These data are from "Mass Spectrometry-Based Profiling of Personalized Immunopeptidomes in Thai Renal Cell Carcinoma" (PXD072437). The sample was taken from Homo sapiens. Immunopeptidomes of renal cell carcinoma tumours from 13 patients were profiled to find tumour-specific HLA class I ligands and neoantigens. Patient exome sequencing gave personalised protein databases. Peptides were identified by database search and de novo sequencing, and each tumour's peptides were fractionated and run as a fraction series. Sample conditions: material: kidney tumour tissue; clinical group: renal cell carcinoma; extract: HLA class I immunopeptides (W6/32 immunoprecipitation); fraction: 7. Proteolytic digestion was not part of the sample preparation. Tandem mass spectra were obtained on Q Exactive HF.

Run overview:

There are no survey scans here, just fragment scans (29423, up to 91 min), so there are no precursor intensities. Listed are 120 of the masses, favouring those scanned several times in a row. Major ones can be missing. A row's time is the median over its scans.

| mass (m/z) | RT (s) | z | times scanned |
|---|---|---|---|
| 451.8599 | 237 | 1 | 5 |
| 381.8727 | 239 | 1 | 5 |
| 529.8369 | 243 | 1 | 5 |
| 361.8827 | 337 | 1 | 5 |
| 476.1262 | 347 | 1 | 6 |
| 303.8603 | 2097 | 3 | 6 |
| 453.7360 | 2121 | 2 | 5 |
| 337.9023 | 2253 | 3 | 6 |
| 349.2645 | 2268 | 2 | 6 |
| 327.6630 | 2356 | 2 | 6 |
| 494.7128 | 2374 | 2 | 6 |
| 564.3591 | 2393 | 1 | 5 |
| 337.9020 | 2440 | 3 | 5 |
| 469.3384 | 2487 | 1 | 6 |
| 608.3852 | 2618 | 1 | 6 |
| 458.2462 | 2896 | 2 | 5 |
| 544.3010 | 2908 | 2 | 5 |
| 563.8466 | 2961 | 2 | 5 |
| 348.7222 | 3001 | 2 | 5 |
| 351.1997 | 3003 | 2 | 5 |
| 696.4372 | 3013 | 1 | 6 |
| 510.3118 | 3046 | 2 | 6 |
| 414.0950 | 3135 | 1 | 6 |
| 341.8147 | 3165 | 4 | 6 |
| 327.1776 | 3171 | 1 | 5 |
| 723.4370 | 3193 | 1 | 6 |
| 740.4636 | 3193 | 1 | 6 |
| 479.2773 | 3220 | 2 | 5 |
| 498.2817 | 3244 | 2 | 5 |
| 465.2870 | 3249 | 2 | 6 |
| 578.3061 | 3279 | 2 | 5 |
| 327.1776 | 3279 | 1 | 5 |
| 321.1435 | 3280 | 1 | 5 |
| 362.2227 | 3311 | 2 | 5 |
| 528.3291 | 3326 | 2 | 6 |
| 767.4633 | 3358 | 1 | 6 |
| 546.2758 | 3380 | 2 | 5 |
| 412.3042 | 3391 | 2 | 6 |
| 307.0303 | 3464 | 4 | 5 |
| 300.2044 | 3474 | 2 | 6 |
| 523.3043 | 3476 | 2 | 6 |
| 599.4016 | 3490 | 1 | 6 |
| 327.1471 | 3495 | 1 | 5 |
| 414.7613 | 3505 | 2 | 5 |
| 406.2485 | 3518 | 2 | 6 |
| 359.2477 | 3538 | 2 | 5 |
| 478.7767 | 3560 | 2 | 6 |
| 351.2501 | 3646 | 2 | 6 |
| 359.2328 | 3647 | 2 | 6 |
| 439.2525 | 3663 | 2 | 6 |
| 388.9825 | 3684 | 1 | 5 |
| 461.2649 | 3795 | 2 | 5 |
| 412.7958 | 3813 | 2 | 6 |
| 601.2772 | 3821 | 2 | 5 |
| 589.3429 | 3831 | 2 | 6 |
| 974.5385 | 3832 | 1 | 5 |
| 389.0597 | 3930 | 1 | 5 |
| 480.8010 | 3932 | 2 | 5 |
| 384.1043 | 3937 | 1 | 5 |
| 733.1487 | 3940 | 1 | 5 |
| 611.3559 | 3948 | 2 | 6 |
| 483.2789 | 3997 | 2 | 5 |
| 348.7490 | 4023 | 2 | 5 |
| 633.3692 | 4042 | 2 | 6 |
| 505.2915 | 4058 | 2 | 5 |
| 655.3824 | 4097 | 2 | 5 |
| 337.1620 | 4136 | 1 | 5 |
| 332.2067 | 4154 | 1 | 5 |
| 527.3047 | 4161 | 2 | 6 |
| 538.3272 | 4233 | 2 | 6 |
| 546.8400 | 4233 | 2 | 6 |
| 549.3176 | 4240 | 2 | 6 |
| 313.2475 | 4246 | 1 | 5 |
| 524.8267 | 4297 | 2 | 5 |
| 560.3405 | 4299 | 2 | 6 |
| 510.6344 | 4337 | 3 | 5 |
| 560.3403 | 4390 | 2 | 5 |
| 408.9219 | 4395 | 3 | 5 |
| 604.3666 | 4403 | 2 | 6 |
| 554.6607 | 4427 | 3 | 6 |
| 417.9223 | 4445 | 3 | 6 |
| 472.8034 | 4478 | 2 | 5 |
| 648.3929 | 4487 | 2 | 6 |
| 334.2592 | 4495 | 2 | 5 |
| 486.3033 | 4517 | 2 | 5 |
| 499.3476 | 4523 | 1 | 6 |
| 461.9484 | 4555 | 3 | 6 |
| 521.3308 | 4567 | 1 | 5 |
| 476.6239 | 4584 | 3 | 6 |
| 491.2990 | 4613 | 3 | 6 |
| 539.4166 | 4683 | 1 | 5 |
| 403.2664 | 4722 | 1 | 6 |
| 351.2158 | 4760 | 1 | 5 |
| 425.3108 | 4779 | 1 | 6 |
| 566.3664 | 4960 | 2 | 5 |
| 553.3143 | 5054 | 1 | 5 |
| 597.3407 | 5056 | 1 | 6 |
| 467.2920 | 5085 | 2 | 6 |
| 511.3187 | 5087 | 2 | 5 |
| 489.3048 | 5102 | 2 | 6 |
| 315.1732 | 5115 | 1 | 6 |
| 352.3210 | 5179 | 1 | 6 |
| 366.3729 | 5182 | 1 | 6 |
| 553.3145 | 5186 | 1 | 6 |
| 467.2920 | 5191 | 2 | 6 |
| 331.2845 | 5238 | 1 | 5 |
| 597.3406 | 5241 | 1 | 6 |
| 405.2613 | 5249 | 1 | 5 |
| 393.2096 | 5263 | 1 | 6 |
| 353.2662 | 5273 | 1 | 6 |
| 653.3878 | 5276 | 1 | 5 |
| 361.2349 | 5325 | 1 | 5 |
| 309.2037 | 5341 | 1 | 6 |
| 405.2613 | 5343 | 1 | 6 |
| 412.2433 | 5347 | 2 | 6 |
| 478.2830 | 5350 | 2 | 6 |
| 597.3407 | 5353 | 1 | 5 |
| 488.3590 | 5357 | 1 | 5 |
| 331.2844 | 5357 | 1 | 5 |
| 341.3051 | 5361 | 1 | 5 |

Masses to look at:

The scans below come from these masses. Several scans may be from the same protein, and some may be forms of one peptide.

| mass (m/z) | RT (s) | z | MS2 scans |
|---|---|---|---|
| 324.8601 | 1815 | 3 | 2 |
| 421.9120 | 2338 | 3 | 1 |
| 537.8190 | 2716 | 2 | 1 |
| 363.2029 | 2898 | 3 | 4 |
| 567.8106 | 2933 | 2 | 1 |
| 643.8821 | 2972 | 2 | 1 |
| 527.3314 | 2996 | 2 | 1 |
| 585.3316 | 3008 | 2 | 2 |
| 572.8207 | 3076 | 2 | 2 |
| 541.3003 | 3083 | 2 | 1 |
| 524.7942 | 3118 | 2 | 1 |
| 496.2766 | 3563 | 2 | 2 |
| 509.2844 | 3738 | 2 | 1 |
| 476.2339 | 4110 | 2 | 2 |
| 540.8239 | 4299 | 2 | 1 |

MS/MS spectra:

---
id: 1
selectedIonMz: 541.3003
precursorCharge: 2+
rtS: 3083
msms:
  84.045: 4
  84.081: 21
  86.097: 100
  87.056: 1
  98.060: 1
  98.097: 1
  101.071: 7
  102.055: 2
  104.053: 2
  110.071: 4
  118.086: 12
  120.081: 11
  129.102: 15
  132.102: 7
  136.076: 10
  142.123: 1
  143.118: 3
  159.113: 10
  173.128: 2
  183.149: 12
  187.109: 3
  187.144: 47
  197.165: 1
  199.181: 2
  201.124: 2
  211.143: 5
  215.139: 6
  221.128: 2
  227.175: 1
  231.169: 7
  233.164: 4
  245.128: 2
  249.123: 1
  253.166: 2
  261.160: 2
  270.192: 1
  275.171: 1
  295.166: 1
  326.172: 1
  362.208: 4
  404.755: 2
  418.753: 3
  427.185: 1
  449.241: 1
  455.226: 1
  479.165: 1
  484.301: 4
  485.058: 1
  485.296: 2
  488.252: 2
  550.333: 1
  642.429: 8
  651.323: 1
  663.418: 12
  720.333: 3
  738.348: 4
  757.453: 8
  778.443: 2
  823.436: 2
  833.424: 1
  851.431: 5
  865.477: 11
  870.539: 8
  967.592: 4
First choice: KLMDYSLLV [weak] or KIMDYSLLV [weak]
Source protein: Phosphatidylinositol 5-phosphate 4-kinase type-2 alpha (PIP4K2A, P48426) (or a close relative)
Fragment matches, assuming the first:
- 118.086: y1
- 231.169: y2
- 488.252: b4
- 651.323: b5
- 738.348: b6
- 851.431: b7
- 720.333: b6-H2O
- 833.424: b7-H2O
- 823.436: a7
- 84.081: imm K-NH3
- 86.097: imm L/I
- 104.053: imm M
- 136.076: imm Y

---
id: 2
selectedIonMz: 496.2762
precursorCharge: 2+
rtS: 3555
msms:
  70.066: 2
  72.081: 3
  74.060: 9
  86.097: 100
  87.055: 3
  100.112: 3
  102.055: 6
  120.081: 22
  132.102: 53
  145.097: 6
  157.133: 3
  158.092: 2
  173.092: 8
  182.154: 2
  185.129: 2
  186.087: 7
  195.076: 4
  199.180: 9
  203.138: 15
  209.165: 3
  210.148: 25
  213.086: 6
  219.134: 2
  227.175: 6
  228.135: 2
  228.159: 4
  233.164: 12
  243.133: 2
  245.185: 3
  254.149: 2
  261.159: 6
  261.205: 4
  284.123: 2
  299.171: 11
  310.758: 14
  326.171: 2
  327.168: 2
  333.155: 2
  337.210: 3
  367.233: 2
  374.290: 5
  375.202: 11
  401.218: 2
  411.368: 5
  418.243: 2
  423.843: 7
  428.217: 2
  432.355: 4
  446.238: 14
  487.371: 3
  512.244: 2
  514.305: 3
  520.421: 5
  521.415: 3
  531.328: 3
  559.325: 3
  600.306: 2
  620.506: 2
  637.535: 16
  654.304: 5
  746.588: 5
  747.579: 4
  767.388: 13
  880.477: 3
First choice: FLNAIETAL [very strong]
Source protein: Dynein axonemal heavy chain 11 (DNAH11, Q96DT5)
Fragment matches:
- 132.102: y1
- 203.138: y2
- 261.159: b2
- 375.202: b3
- 446.238: b4
- 559.325: b5
- 185.129: y2-H2O
- 233.164: a2
- 418.243: a4
- 531.328: a5
- 145.097: internal TA-CO
- 158.092: internal NA-CO
- 173.092: internal TA
- 186.087: internal NA
- 228.135: internal LN
- 243.133: internal IE
- 299.171: internal LNA
- 74.060: imm T
- 86.097: imm L/I
- 87.055: imm N
- 102.055: imm E
- 120.081: imm F

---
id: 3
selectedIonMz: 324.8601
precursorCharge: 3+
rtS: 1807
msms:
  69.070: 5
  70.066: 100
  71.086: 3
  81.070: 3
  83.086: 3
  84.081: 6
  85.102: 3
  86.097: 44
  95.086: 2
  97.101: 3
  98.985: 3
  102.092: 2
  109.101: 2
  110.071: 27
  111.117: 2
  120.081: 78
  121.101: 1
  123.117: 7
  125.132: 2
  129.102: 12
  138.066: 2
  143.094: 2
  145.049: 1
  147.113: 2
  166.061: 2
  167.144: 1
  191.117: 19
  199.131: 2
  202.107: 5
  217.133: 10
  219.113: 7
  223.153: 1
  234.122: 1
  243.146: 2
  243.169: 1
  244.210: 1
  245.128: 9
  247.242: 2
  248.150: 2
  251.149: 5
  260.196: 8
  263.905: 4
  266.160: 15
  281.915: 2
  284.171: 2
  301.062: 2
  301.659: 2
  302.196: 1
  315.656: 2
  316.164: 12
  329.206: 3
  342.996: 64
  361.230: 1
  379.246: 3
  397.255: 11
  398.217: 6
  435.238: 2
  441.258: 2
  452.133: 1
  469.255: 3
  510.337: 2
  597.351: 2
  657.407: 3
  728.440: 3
First choice: PFAFIHKI [very strong]
Source protein: Lysine-specific demethylase 5B (KDM5B, Q9UGL1)
Fragment matches:
- 260.196: y2
- 397.255: y3
- 199.131: y3^2
- 510.337: y4
- 657.407: y5
- 329.206: y5^2
- 728.440: y6
- 245.128: b2
- 316.164: b3
- 243.169: y2-NH3
- 379.246: y3-H2O
- 217.133: a2
- 191.117: internal FA-CO
- 219.113: internal FA
- 223.153: internal IH-CO
- 251.149: internal IH
- 266.160: internal HK
- 398.217: internal FIH
- 469.255: internal AFIH
- 70.066: imm P
- 84.081: imm K-NH3
- 86.097: imm L/I
- 110.071: imm H
- 120.081: imm F

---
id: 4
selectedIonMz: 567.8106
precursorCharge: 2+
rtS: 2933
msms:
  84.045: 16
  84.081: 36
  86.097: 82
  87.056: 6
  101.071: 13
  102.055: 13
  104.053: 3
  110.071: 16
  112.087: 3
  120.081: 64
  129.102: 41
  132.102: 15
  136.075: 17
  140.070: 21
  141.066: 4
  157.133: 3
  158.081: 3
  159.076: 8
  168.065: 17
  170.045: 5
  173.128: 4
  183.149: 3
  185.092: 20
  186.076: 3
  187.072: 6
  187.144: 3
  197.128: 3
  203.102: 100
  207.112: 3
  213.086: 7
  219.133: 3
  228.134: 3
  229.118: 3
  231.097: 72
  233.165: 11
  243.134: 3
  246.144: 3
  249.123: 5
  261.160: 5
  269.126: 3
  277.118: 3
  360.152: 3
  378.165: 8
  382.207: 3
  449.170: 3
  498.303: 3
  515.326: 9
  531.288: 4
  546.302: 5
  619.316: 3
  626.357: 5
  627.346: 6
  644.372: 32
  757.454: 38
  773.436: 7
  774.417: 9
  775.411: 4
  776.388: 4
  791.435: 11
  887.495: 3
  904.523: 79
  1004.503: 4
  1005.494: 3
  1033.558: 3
First choice: TEFLERLNL [very strong]
Source protein: Paraneoplastic antigen Ma2 (PNMA2, Q9UL42)
Fragment matches:
- 132.102: y1
- 246.144: y2
- 515.326: y4
- 644.372: y5
- 757.454: y6
- 904.523: y7
- 1033.558: y8
- 231.097: b2
- 378.165: b3
- 776.388: b6
- 228.134: y2-H2O
- 229.118: y2-NH3
- 498.303: y4-NH3
- 626.357: y5-H2O
- 627.346: y5-NH3
- 887.495: y7-NH3
- 213.086: b2-H2O
- 360.152: b3-H2O
- 203.102: a2
- 233.165: internal FL-CO
- 243.134: internal LE
- 249.123: internal EF-CO
- 261.160: internal FL
- 277.118: internal EF
- 546.302: internal FLER
- 84.045: imm E-H2O
- 86.097: imm L/I
- 87.056: imm N
- 102.055: imm E
- 112.087: imm R-NH3
- 120.081: imm F

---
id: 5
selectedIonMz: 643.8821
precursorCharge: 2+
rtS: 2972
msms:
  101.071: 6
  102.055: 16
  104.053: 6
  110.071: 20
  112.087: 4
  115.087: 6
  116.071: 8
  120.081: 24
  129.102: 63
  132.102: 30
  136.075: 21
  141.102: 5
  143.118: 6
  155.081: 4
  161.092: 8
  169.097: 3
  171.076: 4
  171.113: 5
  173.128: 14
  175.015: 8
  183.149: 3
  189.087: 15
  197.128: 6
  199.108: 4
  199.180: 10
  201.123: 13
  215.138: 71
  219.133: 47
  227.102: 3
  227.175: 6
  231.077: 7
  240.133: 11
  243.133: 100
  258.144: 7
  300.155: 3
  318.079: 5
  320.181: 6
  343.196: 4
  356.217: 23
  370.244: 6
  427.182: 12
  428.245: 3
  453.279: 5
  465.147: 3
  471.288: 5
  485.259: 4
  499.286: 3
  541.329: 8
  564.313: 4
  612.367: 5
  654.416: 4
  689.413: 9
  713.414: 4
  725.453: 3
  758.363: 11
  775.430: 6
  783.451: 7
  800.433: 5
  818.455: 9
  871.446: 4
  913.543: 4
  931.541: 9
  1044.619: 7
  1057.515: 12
First choice: LEILEKGLATSL [very strong]
Source protein: Spartin (SPART, Q8N0X7)
Fragment matches:
- 132.102: y1
- 219.133: y2
- 320.181: y3
- 689.413: y7
- 818.455: y8
- 931.541: y9
- 1044.619: y10
- 243.133: b2
- 356.217: b3
- 783.451: b7
- 201.123: y2-H2O
- 913.543: y9-H2O
- 215.138: a2
- 143.118: internal GL-CO
- 161.092: internal TS-CO
- 171.076: internal TS-H2O
- 171.113: internal GL
- 189.087: internal TS
- 199.180: internal IL-CO
- 227.175: internal IL
- 240.133: internal EK-H2O
- 258.144: internal EK
- 343.196: internal GLAT
- 370.244: internal KGLA
- 428.245: internal LEKG
- 485.259: internal EILE
- 102.055: imm E

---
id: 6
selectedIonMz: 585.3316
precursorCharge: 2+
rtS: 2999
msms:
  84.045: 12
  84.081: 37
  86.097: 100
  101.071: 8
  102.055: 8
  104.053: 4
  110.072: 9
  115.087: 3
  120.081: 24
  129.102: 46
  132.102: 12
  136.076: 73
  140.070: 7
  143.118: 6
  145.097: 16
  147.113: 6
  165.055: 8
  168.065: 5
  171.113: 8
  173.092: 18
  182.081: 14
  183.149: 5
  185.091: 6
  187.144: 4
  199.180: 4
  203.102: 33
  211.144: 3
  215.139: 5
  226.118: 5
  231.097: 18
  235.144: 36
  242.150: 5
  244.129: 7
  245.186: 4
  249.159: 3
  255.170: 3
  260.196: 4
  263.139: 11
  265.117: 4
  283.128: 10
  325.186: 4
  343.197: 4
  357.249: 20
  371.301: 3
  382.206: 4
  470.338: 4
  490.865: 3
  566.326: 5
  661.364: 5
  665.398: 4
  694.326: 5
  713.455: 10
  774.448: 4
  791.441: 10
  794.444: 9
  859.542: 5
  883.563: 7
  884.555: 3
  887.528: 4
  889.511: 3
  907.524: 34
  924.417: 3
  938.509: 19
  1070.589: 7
First choice: VYLERLLTY [very strong]
Source protein: Cyclin-Y (CCNY, Q8ND76) (or a close relative)
Fragment matches:
- 182.081: y1
- 283.128: y2
- 665.398: y5
- 794.444: y6
- 907.524: y7
- 1070.589: y8
- 263.139: b2
- 661.364: b5
- 774.448: b6
- 887.528: b7
- 265.117: y2-H2O
- 889.511: y7-H2O
- 235.144: a2
- 859.542: a7
- 187.144: internal LT-CO
- 215.139: internal LT
- 84.045: imm E-H2O
- 86.097: imm L/I
- 102.055: imm E
- 136.076: imm Y

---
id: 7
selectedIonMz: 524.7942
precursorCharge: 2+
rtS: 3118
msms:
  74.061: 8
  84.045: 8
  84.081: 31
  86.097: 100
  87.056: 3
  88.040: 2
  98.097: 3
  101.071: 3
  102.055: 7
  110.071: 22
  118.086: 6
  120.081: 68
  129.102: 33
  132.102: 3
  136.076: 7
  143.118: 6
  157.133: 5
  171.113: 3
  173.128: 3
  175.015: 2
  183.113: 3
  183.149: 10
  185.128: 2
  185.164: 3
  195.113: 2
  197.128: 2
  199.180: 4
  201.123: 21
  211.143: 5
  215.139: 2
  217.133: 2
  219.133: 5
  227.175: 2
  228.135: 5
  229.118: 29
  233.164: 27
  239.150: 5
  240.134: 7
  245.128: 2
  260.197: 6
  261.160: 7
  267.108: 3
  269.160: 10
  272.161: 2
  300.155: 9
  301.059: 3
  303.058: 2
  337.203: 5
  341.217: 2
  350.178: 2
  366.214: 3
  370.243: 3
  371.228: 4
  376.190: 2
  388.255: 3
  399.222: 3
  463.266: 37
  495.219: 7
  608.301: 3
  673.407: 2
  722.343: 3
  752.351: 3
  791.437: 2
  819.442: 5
First choice: VEFPLPPHL [very strong]
Source protein: Probable ATP-dependent RNA helicase DHX40 (DHX40, Q8IX18)
Fragment matches:
- 132.102: y1
- 269.160: y2
- 366.214: y3
- 463.266: y4
- 673.407: y6
- 337.203: y6^2
- 229.118: b2
- 376.190: b3
- 201.123: a2
- 183.149: internal PL-CO
- 195.113: internal PP
- 211.143: internal PL
- 217.133: internal FP-CO
- 245.128: internal FP
- 84.045: imm E-H2O
- 86.097: imm L/I
- 102.055: imm E
- 110.071: imm H
- 120.081: imm F

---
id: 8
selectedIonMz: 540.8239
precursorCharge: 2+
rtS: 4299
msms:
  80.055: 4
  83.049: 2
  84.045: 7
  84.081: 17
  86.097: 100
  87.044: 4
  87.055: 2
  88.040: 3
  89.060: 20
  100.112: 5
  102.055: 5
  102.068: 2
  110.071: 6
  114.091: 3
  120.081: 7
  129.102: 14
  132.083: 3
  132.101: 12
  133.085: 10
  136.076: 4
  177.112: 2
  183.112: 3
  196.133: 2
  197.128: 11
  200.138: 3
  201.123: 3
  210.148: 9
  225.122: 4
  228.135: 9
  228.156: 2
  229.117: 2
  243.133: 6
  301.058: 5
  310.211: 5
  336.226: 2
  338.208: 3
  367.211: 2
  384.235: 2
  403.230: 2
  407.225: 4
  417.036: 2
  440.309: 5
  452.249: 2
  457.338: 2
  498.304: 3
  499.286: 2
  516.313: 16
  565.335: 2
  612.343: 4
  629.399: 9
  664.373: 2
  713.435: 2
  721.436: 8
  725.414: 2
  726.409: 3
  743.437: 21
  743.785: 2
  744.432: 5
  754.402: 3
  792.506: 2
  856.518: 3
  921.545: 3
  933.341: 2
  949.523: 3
First choice: (pyro)-QLINIRVEL [very strong]
Source protein: Pleckstrin homology domain-containing family A member 6 (PLEKHA6, Q9Y2H5)
Fragment matches:
- 132.101: y1
- 516.313: y4
- 629.399: y5
- 743.437: y6
- 856.518: y7
- 225.122: b2
- 338.208: b3
- 452.249: b4
- 565.335: b5
- 721.436: b6
- 114.091: y1-H2O
- 243.133: y2-H2O
- 498.304: y4-H2O
- 499.286: y4-NH3
- 726.409: y6-NH3
- 84.045: a1
- 197.128: a2
- 310.211: a3
- 200.138: internal IN-CO
- 201.123: internal VE-CO
- 228.135: internal IN
- 229.117: internal VE
- 384.235: internal NIR
- 86.097: imm L/I
- 87.055: imm N
- 102.055: imm E

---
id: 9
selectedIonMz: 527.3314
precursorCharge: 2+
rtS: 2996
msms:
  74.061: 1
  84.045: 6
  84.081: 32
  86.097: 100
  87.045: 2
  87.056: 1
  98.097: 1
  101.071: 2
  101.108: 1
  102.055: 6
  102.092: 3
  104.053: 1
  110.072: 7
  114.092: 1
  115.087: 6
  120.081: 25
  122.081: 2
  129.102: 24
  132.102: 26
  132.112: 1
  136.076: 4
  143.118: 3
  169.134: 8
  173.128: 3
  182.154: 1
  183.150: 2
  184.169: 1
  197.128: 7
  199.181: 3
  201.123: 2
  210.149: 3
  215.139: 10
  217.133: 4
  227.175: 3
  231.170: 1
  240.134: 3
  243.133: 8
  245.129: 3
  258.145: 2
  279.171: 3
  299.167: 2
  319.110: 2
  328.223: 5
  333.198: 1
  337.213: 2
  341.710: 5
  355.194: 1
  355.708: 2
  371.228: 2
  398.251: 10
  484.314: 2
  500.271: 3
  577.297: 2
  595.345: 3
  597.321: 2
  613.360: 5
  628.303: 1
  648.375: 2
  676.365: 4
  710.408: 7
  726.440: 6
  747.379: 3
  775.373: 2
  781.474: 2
First choice: LEEKLLPVL [very strong]
Source protein: Metaxin-1 (MTX1, Q13505)
Fragment matches:
- 132.102: y1
- 231.170: y2
- 328.223: y3
- 243.133: b2
- 500.271: b4
- 613.360: b5
- 726.440: b6
- 114.092: y1-H2O
- 595.345: b5-H2O
- 215.139: a2
- 169.134: internal PV-CO
- 197.128: internal PV
- 199.181: internal LL-CO
- 227.175: internal LL
- 240.134: internal EK-H2O
- 258.145: internal EK
- 371.228: internal EKL
- 484.314: internal EKLL
- 84.045: imm E-H2O
- 84.081: imm K-NH3
- 86.097: imm L/I
- 101.108: imm K
- 102.055: imm E

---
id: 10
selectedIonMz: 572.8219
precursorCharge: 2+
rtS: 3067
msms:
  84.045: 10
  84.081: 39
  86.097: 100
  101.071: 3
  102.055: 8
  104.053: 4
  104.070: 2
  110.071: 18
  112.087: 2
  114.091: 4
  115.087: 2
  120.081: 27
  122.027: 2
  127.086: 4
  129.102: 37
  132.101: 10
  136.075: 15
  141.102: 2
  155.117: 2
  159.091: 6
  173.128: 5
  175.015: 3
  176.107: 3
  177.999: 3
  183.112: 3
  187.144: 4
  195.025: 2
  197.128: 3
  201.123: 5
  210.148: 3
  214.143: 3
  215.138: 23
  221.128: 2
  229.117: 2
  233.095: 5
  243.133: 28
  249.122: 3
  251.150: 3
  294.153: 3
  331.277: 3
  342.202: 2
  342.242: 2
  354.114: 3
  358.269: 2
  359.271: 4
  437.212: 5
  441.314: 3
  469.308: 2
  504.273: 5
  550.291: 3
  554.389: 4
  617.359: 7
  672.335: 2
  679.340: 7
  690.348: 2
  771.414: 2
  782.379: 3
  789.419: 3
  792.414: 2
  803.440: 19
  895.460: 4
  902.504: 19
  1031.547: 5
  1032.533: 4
First choice: IEVWLRTDL [very strong]
Source protein: TOM1-like protein 2 (TOM1L2, Q6ZVM7)
Fragment matches:
- 132.101: y1
- 504.273: y4
- 617.359: y5
- 803.440: y6
- 902.504: y7
- 1031.547: y8
- 243.133: b2
- 342.202: b3
- 114.091: y1-H2O
- 229.117: y2-H2O
- 215.138: a2
- 84.045: imm E-H2O
- 86.097: imm L/I
- 102.055: imm E
- 112.087: imm R-NH3
- 159.091: imm W

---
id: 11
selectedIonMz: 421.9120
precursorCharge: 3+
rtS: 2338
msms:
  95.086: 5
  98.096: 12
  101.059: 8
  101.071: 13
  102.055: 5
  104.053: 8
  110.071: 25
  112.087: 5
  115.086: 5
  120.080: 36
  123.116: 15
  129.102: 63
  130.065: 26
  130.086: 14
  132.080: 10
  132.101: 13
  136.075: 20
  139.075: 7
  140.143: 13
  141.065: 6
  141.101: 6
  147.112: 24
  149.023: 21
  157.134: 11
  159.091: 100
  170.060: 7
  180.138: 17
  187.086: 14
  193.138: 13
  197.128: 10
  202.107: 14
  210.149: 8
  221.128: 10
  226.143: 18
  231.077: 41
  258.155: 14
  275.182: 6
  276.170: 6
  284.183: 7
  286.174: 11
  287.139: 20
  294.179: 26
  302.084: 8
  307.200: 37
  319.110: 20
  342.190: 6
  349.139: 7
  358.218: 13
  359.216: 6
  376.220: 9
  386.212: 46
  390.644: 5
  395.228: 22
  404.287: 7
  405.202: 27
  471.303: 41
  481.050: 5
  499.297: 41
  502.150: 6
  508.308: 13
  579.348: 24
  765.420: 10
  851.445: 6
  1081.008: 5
First choice: RTQLWALTFK [very strong]
Source protein: Mediator of RNA polymerase II transcription subunit 23 (MED23, Q9ULK4)
Fragment matches:
- 147.112: y1
- 294.179: y2
- 395.228: y3
- 508.308: y4
- 579.348: y5
- 765.420: y6
- 258.155: b2
- 386.212: b3
- 499.297: b4
- 129.102: y1-H2O
- 130.086: y1-NH3
- 276.170: y2-H2O
- 358.218: a3
- 471.303: a4
- 286.174: internal ALT
- 101.071: imm Q
- 112.087: imm R-NH3
- 120.080: imm F
- 159.091: imm W

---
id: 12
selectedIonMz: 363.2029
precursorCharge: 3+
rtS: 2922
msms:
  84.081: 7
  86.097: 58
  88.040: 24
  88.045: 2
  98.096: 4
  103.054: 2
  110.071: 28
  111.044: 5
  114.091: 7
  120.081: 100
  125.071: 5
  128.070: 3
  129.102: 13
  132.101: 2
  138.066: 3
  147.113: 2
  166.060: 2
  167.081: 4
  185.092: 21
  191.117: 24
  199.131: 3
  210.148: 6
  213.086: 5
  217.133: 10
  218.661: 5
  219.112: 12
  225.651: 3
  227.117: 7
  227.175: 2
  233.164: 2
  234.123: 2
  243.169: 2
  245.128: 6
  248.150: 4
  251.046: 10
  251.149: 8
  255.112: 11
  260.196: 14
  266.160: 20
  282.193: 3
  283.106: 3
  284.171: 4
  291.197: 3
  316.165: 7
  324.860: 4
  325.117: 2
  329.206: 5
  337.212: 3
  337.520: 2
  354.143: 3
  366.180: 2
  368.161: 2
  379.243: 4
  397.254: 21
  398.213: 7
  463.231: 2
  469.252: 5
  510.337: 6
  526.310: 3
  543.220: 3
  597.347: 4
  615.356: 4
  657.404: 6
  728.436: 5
Relative to scan 3, the neutral mass is about 115.03 Da heavier. The peaks in common include scan 3's y2, y3, y3^2, y4, y5, y5^2 and y6.
First choice: DPFAFIHKI [very strong]
Source protein: Lysine-specific demethylase 5B (KDM5B, Q9UGL1)
Fragment matches:
- 132.101: y1
- 260.196: y2
- 397.254: y3
- 199.131: y3^2
- 510.337: y4
- 657.404: y5
- 329.206: y5^2
- 728.436: y6
- 324.860: y8^3
- 213.086: b2
- 114.091: y1-H2O
- 243.169: y2-NH3
- 379.243: y3-H2O
- 88.040: a1
- 185.092: a2
- 191.117: internal FA-CO
- 217.133: internal PF-CO
- 219.112: internal FA
- 245.128: internal PF
- 251.149: internal IH
- 266.160: internal HK
- 316.165: internal PFA
- 366.180: internal FAF
- 463.231: internal PFAF
- 469.252: internal AFIH
- 526.310: internal FIHK
- 84.081: imm K-NH3
- 86.097: imm L/I
- 110.071: imm H
- 120.081: imm F

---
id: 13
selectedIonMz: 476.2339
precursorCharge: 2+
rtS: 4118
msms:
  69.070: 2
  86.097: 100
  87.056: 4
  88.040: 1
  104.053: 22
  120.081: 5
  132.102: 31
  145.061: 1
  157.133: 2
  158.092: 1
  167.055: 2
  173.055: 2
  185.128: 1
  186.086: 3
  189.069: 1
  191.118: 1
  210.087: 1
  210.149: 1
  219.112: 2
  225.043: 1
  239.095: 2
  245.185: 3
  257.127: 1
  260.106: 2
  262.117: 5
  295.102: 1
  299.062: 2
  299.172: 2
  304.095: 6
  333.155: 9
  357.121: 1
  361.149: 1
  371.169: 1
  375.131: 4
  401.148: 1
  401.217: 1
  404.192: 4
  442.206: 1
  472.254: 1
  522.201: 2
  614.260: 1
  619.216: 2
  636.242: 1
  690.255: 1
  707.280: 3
First choice: DGMAFNALI [very strong]
Source protein: Spectrin beta chain, non-erythrocytic 1 (SPTBN1, Q01082)
Fragment matches:
- 132.102: y1
- 245.185: y2
- 173.055: b2
- 304.095: b3
- 375.131: b4
- 522.201: b5
- 636.242: b6
- 707.280: b7
- 357.121: b4-H2O
- 619.216: b6-NH3
- 690.255: b7-NH3
- 88.040: a1
- 145.061: a2
- 157.133: internal AL-CO
- 158.092: internal NA-CO
- 185.128: internal AL
- 186.086: internal NA
- 189.069: internal GM
- 191.118: internal AF-CO
- 219.112: internal AF
- 260.106: internal GMA
- 262.117: internal FN
- 299.172: internal NAL
- 333.155: internal AFN
- 404.192: internal AFNA
- 86.097: imm L/I
- 87.056: imm N
- 104.053: imm M
- 120.081: imm F

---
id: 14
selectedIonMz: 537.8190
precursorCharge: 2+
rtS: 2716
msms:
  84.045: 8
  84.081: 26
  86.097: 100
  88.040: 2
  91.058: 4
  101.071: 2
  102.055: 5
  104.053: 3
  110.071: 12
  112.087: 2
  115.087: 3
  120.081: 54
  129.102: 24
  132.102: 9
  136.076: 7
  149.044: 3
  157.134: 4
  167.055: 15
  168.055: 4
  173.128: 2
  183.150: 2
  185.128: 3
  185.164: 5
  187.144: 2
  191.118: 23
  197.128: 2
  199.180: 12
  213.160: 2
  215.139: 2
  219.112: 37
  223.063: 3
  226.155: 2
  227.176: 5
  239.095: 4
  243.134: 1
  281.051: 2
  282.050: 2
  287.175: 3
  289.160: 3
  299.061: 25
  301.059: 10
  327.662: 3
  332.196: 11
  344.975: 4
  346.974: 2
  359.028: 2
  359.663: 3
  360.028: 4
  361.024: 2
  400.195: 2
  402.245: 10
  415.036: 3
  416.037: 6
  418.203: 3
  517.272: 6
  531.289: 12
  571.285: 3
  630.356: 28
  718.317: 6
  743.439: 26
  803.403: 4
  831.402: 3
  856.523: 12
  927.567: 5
First choice: FALLVENRI [very strong]
Source protein: Proteasome assembly chaperone 4 (PSMG4, Q5JS54)
Fragment matches:
- 132.102: y1
- 402.245: y3
- 531.289: y4
- 630.356: y5
- 743.439: y6
- 856.523: y7
- 927.567: y8
- 219.112: b2
- 332.196: b3
- 191.118: a2
- 157.134: internal AL-CO
- 185.128: internal AL
- 185.164: internal LV-CO
- 199.180: internal LL-CO
- 213.160: internal LV
- 227.176: internal LL
- 400.195: internal ENR
- 84.045: imm E-H2O
- 86.097: imm L/I
- 102.055: imm E
- 112.087: imm R-NH3
- 120.081: imm F

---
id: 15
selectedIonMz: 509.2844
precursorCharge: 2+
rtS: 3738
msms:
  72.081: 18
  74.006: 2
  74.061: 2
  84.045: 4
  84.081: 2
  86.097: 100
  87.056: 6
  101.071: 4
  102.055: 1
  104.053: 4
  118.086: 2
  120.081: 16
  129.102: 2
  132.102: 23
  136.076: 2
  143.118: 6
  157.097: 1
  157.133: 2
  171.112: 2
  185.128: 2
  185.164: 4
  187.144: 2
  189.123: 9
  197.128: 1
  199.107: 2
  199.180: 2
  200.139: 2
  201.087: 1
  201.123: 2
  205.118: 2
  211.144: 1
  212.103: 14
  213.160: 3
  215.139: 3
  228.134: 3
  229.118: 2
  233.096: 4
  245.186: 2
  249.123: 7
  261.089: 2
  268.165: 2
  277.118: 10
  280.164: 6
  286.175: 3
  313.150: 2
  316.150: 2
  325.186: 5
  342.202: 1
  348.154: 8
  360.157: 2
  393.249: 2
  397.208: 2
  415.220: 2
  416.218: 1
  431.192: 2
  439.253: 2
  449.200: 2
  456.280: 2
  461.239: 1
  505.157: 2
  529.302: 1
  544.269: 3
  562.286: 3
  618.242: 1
First choice: FEALTPNLL [very strong]
Source protein: RNA cytidine acetyltransferase (NAT10, Q9H0A0)
Fragment matches:
- 132.102: y1
- 245.186: y2
- 456.280: y4
- 277.118: b2
- 348.154: b3
- 461.239: b4
- 562.286: b5
- 342.202: y3-NH3
- 439.253: y4-NH3
- 249.123: a2
- 157.133: internal AL-CO
- 171.112: internal TP-CO
- 185.128: internal AL
- 187.144: internal LT-CO
- 197.128: internal LT-H2O
- 199.107: internal TP
- 200.139: internal NL-CO
- 201.087: internal EA
- 212.103: internal PN
- 215.139: internal LT
- 228.134: internal NL
- 268.165: internal ALT-H2O
- 286.175: internal ALT
- 313.150: internal TPN
- 325.186: internal PNL
- 415.220: internal EALT
- 74.061: imm T
- 84.045: imm E-H2O
- 86.097: imm L/I
- 87.056: imm N
- 102.055: imm E
- 120.081: imm F

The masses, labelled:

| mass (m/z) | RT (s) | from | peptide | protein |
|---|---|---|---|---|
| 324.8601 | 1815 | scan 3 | PFAFIHKI | KDM5B |
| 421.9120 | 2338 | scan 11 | RTQLWALTFK | MED23 |
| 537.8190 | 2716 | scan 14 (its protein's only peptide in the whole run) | FALLVENRI | PSMG4 (rests on one peptide) |
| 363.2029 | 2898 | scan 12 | DPFAFIHKI | KDM5B |
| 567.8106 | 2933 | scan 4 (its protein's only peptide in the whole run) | TEFLERLNL | PNMA2 (rests on one peptide) |
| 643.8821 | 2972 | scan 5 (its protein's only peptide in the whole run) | LEILEKGLATSL | SPART (rests on one peptide) |
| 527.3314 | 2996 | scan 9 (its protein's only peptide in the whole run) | LEEKLLPVL | MTX1 (rests on one peptide) |
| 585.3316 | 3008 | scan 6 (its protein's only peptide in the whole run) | VYLERLLTY | CCNY (or a close relative) (rests on one peptide) |
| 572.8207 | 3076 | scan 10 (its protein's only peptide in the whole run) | IEVWLRTDL | TOM1L2 (rests on one peptide) |
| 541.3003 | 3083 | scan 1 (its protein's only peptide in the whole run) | KLMDYSLLV (I or L uncertain) | PIP4K2A (or a close relative) (rests on one peptide) |
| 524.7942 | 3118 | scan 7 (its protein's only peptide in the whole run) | VEFPLPPHL | DHX40 (rests on one peptide) |
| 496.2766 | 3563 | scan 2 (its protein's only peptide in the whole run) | FLNAIETAL | DNAH11 (rests on one peptide) |
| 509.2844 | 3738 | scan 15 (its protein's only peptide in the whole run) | FEALTPNLL | NAT10 (rests on one peptide) |
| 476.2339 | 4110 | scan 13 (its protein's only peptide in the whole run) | DGMAFNALI | SPTBN1 (rests on one peptide) |
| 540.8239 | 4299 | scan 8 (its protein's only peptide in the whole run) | (pyro)-QLINIRVEL | PLEKHA6 (rests on one peptide) |

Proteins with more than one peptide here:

- Scans 3 and 12: 2 peptides of Lysine-specific demethylase 5B (KDM5B, Q9UGL1). These scans cover residues 44-52 of its 1544 residues.